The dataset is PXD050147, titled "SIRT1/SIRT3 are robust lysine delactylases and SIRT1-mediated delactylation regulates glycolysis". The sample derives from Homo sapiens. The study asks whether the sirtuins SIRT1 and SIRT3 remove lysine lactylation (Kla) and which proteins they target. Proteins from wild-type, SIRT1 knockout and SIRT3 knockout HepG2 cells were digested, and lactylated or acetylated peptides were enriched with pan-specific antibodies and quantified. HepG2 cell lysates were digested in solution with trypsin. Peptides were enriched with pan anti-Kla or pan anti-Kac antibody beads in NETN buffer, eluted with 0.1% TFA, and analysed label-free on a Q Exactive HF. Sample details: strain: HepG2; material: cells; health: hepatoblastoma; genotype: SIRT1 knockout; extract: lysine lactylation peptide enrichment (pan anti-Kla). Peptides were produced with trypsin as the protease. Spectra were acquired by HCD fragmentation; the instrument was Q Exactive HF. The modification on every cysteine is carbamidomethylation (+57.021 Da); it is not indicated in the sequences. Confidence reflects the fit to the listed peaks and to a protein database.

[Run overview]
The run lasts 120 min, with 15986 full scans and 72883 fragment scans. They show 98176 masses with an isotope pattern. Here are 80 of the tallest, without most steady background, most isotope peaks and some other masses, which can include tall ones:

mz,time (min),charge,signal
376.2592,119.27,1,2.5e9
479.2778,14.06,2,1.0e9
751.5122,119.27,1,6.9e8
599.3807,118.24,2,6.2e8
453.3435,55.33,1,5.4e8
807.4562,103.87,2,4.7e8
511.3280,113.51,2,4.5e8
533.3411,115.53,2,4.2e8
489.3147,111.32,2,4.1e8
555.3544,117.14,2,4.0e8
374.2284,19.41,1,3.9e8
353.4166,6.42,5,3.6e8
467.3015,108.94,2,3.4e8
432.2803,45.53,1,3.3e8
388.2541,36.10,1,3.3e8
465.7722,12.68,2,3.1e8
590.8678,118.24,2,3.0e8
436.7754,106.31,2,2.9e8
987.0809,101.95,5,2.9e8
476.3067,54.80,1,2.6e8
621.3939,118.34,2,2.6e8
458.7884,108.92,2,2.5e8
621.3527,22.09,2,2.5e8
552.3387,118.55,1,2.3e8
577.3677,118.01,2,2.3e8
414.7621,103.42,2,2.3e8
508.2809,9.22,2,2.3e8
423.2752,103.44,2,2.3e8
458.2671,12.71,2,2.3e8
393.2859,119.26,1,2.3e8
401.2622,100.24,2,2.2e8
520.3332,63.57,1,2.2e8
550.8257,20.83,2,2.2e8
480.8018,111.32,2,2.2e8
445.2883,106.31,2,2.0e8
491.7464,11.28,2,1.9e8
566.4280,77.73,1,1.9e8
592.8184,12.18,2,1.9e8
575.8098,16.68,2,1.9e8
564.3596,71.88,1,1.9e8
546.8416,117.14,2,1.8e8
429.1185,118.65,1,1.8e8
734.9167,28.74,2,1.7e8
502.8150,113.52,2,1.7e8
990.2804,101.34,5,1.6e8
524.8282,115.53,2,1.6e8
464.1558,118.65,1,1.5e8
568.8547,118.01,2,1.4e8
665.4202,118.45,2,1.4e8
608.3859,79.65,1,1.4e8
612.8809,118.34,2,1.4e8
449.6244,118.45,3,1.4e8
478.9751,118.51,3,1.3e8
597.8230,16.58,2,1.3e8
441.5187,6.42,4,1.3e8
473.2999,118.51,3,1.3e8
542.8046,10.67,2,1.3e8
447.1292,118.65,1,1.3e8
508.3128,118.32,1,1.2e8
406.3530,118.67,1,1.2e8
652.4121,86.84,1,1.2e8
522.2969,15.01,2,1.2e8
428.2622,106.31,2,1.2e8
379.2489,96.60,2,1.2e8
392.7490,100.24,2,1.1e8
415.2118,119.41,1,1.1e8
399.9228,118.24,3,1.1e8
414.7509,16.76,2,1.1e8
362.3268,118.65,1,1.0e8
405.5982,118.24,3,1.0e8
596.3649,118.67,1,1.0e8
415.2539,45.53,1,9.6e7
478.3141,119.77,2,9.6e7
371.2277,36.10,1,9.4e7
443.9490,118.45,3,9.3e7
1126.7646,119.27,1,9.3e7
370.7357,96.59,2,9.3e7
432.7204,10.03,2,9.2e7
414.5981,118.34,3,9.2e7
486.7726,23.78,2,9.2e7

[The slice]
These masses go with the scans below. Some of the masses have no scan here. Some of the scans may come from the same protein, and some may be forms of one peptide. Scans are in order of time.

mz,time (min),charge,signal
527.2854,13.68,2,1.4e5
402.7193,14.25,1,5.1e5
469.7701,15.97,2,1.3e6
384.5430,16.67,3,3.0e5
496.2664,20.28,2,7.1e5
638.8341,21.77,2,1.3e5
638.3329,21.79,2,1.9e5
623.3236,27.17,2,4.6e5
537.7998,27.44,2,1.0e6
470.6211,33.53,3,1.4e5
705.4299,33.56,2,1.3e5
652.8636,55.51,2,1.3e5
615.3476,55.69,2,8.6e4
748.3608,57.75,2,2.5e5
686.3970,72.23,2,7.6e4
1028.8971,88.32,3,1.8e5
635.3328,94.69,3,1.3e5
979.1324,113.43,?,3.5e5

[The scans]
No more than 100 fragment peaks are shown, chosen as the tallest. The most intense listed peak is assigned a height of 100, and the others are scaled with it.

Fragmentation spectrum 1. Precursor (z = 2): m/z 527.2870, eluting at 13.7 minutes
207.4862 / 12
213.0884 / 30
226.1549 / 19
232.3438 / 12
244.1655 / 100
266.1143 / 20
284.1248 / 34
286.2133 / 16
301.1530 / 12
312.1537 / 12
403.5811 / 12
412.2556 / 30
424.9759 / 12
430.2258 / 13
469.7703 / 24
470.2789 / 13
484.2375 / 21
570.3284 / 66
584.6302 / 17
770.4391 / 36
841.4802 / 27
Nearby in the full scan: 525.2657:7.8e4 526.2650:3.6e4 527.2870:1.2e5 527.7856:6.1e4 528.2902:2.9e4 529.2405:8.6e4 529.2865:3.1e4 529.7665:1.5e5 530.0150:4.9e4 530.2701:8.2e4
Fragment matches: y(2) +PK at 244.17 | y(4) +PA at 412.26 | y(6) +SA at 570.33 | y(7) +K[Lactyl] at 770.44 | y(8) +A at 841.48 | y(9)²⁺ +P at 469.77 | b(2) +DP at 213.09 | b(3) +A at 284.12 | b(4) +K[Lactyl] at 484.24 | y(2)-H2O at 226.15 | b(3)-H2O at 266.11
Rank 1: DPAK[Lactyl]SAPAPK
Reliability: 90%

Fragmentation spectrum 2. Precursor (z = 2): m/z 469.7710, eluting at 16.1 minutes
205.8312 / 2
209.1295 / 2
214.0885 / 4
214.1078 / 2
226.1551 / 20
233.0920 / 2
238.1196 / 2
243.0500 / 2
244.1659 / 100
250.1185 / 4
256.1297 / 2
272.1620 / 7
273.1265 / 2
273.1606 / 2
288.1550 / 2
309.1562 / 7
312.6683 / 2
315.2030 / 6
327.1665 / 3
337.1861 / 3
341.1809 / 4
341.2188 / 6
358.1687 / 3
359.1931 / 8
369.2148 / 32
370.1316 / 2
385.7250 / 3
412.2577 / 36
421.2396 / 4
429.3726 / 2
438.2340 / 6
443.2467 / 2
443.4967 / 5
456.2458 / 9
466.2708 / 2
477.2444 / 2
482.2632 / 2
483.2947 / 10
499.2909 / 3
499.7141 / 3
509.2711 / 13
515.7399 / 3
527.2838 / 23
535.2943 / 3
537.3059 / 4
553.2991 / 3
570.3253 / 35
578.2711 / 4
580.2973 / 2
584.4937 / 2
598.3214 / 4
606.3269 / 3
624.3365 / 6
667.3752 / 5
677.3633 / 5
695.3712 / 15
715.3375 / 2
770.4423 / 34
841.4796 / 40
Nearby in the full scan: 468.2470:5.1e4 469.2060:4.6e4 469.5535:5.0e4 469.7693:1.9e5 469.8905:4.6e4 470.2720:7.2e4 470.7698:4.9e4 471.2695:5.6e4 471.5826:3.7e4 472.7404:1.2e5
Compared with scan 1, this peptide measures about 115.03 Da lighter. Recurring here: scan 1's y(2), y(4), y(6), y(7) and y(8). Shifted by that mass: that scan's b(4) to 369.21 (b(3) here).
Fragment matches: y(2) +PK at 244.17 | y(3) +A at 315.20 | y(4) +P at 412.26 | y(5) +A at 483.29 | y(6) +S at 570.33 | y(7) +K[Lactyl] at 770.44 | y(7)²⁺ at 385.73 | y(8) +A at 841.48 | y(8)²⁺ at 421.24 | b(3) +PAK[Lactyl] at 369.21 | b(4) +S at 456.25 | b(5) +A at 527.28 | b(6) +P at 624.34 | b(6)²⁺ at 312.67 | b(7) +A at 695.37 | y(2)-H2O at 226.16 | y(5)-NH3 at 466.27 | y(6)-NH3 at 553.30 | b(4)-H2O at 438.23 | b(5)-H2O at 509.27 | b(6)-H2O at 606.33 | b(7)-H2O at 677.36 | a(3) at 341.22 | a(5) at 499.29 | a(7) at 667.38 | internal SAP-H2O at 238.12 | internal SAP at 256.13 | internal AK[Lactyl] at 272.16 | internal K[Lactyl]S at 288.16 | internal SAPA at 327.17 | internal APAP at 337.19 | internal AK[Lactyl]S-H2O at 341.18 | internal AK[Lactyl]S at 359.19
Rank 1: PAK[Lactyl]SAPAPK
Reliability: 90%

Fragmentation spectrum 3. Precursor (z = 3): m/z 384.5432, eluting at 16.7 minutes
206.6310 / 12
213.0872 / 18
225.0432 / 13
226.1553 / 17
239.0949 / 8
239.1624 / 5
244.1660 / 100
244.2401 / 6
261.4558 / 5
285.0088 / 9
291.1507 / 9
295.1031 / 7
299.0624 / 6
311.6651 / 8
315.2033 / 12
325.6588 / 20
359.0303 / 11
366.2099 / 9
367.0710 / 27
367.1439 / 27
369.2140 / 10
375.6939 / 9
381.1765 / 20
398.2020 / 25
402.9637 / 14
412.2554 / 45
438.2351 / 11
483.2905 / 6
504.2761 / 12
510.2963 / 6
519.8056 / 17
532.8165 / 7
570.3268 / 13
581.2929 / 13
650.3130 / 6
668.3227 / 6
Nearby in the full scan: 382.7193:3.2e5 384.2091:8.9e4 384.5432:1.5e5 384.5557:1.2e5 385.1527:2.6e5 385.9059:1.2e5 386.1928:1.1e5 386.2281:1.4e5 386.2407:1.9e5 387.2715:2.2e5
Fragment matches: y(2) +PK at 244.17 | y(3) +A at 315.20 | y(4) +P at 412.26 | y(4)²⁺ at 206.63 | y(5) +A at 483.29 | y(6) +S at 570.33 | b(2) +PD at 213.09 | b(4) +PA at 381.18 | b(5) +K[Lactyl] at 581.29 | b(5)²⁺ at 291.15 | b(6) +S at 668.32 | y(2)-H2O at 226.16 | b(6)-H2O at 650.31 | b(6)-H2O²⁺ at 325.66 | internal PAK[Lactyl] at 369.21
Rank 1: PDPAK[Lactyl]SAPAPK at M+1
Reliability: 90%

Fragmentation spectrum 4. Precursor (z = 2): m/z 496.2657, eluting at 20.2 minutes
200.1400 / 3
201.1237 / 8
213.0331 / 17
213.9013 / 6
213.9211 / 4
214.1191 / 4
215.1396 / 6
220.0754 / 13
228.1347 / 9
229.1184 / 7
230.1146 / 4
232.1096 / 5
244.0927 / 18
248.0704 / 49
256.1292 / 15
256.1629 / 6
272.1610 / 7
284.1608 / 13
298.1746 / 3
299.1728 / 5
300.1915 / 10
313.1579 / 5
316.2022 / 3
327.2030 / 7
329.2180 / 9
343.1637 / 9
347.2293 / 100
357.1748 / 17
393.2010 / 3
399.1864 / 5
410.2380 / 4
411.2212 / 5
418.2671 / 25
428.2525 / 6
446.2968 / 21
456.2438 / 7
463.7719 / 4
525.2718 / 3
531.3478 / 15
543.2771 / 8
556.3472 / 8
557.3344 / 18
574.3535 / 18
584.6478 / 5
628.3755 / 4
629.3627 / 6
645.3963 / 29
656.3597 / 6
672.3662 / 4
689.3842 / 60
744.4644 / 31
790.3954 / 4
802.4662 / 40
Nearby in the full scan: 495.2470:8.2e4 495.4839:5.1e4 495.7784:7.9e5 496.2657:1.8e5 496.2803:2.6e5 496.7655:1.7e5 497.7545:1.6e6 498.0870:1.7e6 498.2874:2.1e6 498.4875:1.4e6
Fragment matches: y(2) +K[Lactyl]K at 347.23 | y(3) +A at 418.27 | y(4) +L at 531.35 | y(5) +N at 645.40 | y(6) +V at 744.46 | b(2) +SC at 248.07 | y(2)-H2O at 329.22 | a(2) at 220.08 | internal NLA at 299.17 | internal VNL at 327.20
Rank 1: SCVNLAK[Lactyl]K
Reliability: 85%
Other contenders: something else [15%]

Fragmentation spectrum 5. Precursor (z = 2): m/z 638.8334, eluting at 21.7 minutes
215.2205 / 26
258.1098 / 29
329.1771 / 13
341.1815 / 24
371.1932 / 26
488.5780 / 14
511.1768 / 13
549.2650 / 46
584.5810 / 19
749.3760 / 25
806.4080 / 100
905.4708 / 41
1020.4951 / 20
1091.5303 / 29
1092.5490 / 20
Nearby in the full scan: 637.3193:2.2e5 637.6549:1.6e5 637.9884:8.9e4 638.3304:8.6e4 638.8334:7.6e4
Fragment matches: y(5) at 549.27 | y(6) +K[Lactyl] at 749.38 | y(7) +G at 806.41 | y(8) +V at 905.47 | y(9) +D at 1020.50 | y(10) +A at 1091.53 | b(4) at 371.19 | internal AAD at 258.11
Rank 1: LAADVGK[Lactyl]SGTER at M+1
Reliability: 90%

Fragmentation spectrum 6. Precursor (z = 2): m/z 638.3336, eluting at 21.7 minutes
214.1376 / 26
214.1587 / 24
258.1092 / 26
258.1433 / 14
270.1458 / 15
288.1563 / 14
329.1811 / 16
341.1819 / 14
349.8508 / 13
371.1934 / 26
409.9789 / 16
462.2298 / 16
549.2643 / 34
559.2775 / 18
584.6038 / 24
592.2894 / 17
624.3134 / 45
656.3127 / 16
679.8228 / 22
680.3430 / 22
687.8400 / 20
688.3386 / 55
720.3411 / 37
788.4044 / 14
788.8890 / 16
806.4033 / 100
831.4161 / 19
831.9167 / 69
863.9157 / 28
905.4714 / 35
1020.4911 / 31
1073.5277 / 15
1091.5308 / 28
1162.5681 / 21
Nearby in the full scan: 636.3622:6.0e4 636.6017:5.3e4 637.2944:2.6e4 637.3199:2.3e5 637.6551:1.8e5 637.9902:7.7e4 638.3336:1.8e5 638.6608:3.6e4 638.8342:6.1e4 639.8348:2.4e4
Fragment matches: y(4) at 462.23 | y(5) +S at 549.26 | y(7) +GK[Lactyl] at 806.40 | y(8) +V at 905.47 | y(9) +D at 1020.49 | y(10) +A at 1091.53 | y(11) +A at 1162.57 | b(4) at 371.19 | y(10)-H2O at 1073.53 | internal AAD at 258.11
Rank 1: LAADVGK[Lactyl]SGTER
Reliability: 75%
Other contenders: something else [25%]

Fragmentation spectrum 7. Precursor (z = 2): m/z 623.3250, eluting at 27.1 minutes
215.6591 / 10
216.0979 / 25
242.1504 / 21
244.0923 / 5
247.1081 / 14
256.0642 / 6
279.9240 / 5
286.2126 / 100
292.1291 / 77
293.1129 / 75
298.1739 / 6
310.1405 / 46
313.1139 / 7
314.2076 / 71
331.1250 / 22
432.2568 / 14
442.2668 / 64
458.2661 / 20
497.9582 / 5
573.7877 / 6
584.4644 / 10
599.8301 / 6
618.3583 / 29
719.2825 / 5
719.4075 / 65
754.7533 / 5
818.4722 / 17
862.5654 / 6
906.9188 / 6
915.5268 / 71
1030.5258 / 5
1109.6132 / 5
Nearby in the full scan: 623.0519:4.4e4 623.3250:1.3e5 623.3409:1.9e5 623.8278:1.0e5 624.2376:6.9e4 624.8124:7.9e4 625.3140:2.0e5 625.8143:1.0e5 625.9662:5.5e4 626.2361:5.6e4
Fragment matches: y(3) +GK[Lactyl]R at 432.26 | y(5) +SV at 618.36 | y(6) +T at 719.41 | y(7) +V at 818.47 | y(8) +P at 915.53 | y(8)²⁺ at 458.27 | b(3) +SGA at 216.10 | b(4) +D at 331.13 | b(4)-H2O at 313.11 | internal GAD at 244.09 | internal PVT at 298.17
Rank 1: SGADPVTSVGK[Lactyl]R
Reliability: 90%

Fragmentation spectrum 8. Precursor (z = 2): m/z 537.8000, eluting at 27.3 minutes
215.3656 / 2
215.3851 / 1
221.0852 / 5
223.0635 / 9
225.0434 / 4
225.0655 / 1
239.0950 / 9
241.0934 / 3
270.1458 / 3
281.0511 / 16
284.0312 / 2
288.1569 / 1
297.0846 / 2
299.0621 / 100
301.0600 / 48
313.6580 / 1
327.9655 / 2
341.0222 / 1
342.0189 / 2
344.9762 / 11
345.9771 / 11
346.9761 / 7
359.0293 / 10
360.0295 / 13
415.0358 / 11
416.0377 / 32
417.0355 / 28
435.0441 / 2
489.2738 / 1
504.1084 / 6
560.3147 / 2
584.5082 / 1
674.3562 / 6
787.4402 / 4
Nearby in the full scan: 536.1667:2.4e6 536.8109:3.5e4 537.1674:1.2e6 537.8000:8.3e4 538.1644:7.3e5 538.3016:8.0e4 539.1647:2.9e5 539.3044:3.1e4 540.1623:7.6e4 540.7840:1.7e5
Fragment matches: y(3) +K[Lactyl]NR at 489.27 | y(4) +A at 560.31 | y(5) +N at 674.36 | y(6) +L at 787.44 | b(3) +SSI at 288.16 | b(3)-H2O at 270.15
Rank 1: SSILNAK[Lactyl]NR
Reliability: 40%
Other contenders: something else [60%]

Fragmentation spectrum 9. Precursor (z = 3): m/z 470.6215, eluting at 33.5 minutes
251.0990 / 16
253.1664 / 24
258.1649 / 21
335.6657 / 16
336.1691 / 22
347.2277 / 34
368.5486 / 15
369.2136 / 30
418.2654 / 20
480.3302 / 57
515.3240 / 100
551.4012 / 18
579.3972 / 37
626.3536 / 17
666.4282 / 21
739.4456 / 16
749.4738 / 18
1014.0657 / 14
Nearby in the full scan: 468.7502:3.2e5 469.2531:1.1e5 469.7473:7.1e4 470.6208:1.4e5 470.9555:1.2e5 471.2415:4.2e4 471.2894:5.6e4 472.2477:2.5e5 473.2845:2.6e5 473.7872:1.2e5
Fragment matches: y(2) +K[Lactyl]K at 347.23 | y(3) +A at 418.27 | y(4) +P at 515.32 | y(4)²⁺ at 258.16 | b(4) at 480.33 | b(5) +V at 579.40 | b(6) +S at 666.43 | y(5)-NH3 at 626.35 | b(2)-NH3 at 253.17 | b(7)-H2O at 749.47 | a(5) at 551.40 | internal PAK[Lactyl] at 369.21
Rank 1: LRPLVSTQPAK[Lactyl]K
Reliability: 90%

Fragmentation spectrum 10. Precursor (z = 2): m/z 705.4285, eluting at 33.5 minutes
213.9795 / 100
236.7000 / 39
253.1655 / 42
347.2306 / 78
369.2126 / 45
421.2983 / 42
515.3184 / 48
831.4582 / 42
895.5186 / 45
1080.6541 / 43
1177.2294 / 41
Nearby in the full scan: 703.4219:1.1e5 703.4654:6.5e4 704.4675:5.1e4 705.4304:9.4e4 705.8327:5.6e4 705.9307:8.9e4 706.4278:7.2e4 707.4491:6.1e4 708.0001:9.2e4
Fragment matches: y(2) +K[Lactyl]K at 347.23 | y(4) +PA at 515.32 | y(7) +STQ at 831.46 | b(8) at 895.52 | b(2)-NH3 at 253.17 | internal PAK[Lactyl] at 369.21
Rank 1: LRPLVSTQPAK[Lactyl]K
Reliability: 30%
Other contenders: LRPLVSTQPAKK[Lactyl] [10%]; something else [60%]
The fragments leave the site open.

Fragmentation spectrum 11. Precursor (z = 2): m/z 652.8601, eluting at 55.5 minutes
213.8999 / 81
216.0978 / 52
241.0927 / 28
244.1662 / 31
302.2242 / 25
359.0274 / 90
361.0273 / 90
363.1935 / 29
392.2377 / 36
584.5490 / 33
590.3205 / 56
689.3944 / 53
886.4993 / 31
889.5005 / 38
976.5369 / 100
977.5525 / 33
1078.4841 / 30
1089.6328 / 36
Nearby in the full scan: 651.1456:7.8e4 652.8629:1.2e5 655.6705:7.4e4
Fragment matches: y(5) at 590.32 | y(6) +V at 689.39 | y(7) +K[Lactyl] at 889.50 | y(8) +S at 976.54 | y(9) +I at 1089.63 | b(2) +NT at 216.10
Rank 1: NTISK[Lactyl]VTSNLR
Reliability: 90%

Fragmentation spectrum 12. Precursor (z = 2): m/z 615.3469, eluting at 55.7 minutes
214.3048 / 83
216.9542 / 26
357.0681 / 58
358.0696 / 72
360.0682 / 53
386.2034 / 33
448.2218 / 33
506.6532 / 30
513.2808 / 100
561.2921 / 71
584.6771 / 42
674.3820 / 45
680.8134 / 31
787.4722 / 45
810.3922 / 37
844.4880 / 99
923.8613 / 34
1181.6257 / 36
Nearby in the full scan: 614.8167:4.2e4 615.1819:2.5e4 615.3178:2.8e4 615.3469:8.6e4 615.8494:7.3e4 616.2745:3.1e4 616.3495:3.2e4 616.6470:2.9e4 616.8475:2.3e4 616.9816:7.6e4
Fragment matches: y(5) at 674.38 | y(6) +I at 787.47 | y(7) +G at 844.49 | b(4) at 386.20
Rank 1: GEAKGIIK[Lactyl]EGR
Reliability: 40%
Other contenders: something else [60%]

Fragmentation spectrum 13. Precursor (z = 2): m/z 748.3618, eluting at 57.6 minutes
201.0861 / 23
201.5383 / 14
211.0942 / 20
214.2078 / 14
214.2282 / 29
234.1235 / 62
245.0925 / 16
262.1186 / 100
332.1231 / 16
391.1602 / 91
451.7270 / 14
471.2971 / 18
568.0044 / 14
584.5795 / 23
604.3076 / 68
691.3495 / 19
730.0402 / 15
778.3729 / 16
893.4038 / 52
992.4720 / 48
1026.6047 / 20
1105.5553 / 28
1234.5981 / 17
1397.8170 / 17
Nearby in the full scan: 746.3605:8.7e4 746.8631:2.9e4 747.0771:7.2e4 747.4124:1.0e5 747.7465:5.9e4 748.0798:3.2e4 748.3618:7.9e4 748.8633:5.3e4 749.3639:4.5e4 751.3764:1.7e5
Fragment matches: y(4) at 604.31 | y(5) +S at 691.35 | y(6) +S at 778.37 | y(7) +D at 893.40 | y(8) +V at 992.47 | y(9) +L at 1105.56 | y(10) +E at 1234.60 | b(2) +NF at 262.12 | b(3) +E at 391.16 | b(2)-NH3 at 245.09 | a(2) at 234.12
Rank 1: NFELVDSSPCK[Lactyl]K
Reliability: 80%
Other contenders: NFELVDSSPCKK[Lactyl] [10%]
The fragments leave the site open.

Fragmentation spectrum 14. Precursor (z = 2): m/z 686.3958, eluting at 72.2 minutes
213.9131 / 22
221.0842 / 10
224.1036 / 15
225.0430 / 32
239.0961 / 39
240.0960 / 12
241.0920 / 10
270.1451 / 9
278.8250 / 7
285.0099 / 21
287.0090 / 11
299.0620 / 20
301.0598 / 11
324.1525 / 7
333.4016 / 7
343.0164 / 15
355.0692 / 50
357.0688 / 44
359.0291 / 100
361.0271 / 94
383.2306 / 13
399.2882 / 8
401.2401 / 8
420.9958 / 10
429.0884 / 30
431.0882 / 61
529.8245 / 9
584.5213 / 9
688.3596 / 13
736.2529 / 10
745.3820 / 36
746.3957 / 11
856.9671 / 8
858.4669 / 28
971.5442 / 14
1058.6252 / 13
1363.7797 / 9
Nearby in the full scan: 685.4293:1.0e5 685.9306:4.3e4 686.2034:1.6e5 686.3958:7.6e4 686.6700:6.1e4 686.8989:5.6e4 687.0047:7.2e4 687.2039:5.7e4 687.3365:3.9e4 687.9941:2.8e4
Fragment matches: y(5) at 688.36 | y(6) +G at 745.38 | y(7) +I at 858.47 | y(8) +I at 971.54 | b(4) at 401.24 | b(3)-H2O at 270.15 | b(4)-H2O at 383.23
Rank 1: LSSLIIGPSK[Lactyl]ER
Reliability: 40%
Other contenders: something else [60%]

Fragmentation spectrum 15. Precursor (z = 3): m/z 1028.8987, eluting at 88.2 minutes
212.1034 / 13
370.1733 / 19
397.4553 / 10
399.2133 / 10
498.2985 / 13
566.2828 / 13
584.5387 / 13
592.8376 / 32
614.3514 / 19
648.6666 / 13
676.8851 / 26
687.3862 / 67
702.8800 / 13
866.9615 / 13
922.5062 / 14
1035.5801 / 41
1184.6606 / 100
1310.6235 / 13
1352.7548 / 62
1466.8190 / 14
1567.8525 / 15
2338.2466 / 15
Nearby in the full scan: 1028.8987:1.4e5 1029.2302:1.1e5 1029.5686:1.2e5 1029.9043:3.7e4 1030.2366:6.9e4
Fragment matches: y(6) at 687.39 | y(10) at 1184.66 | y(10)²⁺ at 592.84 | y(12) +PA at 1352.75 | y(12)²⁺ at 676.89 | y(13) +N at 1466.82 | y(14) +T at 1567.85 | b(6) at 614.35 | b(11) at 1035.58 | b(15)²⁺ at 702.88 | b(18)²⁺ +LTN at 866.96 | internal NP at 212.10 | internal PSNA at 370.17
Rank 1: LPTSSKPPGAVPSNALTNPAPSK[Lactyl]LPINSTR
Reliability: 40%
Other contenders: something else [60%]

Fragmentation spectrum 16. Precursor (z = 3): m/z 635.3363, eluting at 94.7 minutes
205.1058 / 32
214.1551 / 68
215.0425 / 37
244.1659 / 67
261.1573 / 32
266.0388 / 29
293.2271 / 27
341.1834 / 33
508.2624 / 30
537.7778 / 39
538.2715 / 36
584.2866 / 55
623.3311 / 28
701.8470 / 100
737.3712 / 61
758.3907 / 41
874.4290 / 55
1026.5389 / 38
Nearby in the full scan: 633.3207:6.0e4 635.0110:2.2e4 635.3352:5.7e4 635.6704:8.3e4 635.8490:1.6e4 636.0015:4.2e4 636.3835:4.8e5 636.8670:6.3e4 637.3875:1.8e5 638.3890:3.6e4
Fragment matches: y(3) +FWR at 508.26 | y(5) +TQ at 737.37 | y(6) +H at 874.43 | y(7)²⁺ +K[Lactyl] at 537.78 | y(11)²⁺ at 701.85 | y(12)²⁺ +L at 758.39 | a(2) at 214.16 | internal IF at 261.16
Rank 1: QIFLGGVDK[Lactyl]HTQFWR
Reliability: 40%
Other contenders: something else [60%]

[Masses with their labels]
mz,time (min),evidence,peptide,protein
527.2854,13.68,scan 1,DPAK[Lactyl]SAPAPK,H2BC9 (or a close relative)
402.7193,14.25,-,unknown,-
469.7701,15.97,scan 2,PAK[Lactyl]SAPAPK,H2BC9 (or a close relative)
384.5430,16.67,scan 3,PDPAK[Lactyl]SAPAPK at M+1,H2BC9 (or a close relative)
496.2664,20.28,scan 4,SCVNLAK[Lactyl]K,MASTL
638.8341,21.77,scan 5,LAADVGK[Lactyl]SGTER at M+1,SLC25A6
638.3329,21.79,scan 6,LAADVGK[Lactyl]SGTER (uncertain),"SLC25A6, if the peptide is right"
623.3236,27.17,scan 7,SGADPVTSVGK[Lactyl]R,BRF1
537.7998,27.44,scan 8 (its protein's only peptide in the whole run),SSILNAK[Lactyl]NR (only a guess),"MORC3, if the peptide is right (rests on one peptide)"
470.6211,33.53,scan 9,LRPLVSTQPAK[Lactyl]K,BRF1
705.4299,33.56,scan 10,LRPLVSTQPAK[Lactyl]K (only a guess),"BRF1, if the peptide is right"
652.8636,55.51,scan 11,NTISK[Lactyl]VTSNLR,BDP1
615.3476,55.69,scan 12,GEAKGIIK[Lactyl]EGR (only a guess),"BDP1, if the peptide is right"
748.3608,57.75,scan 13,NFELVDSSPCK[Lactyl]K (site uncertain),MASTL
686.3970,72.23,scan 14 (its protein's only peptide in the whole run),LSSLIIGPSK[Lactyl]ER (only a guess),"LARP4B, if the peptide is right (rests on one peptide)"
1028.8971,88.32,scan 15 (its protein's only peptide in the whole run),LPTSSKPPGAVPSNALTNPAPSK[Lactyl]LPINSTR (only a guess),"MAVS, if the peptide is right (rests on one peptide)"
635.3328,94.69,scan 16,QIFLGGVDK[Lactyl]HTQFWR (only a guess),"SLC25A6, if the peptide is right"
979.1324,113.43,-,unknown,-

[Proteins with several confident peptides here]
- Scans 1, 2 and 3: 3 peptides of Histone H2B type 1-H (H2BC9, Q93079). These scans cover residues 2-12 of its 126 residues. Each could also come from a close relative.
- Scans 4 and 13: 2 peptides of Serine/threonine-protein kinase greatwall (MASTL, Q96GX5). These scans cover residues 384-391 and 446-457 of its 879 residues.
- Scans 7 and 9: 2 peptides of Transcription factor IIIB 90 kDa subunit (BRF1, Q92994). These scans cover residues 580-603 of its 677 residues. Scan 10 may belong here too.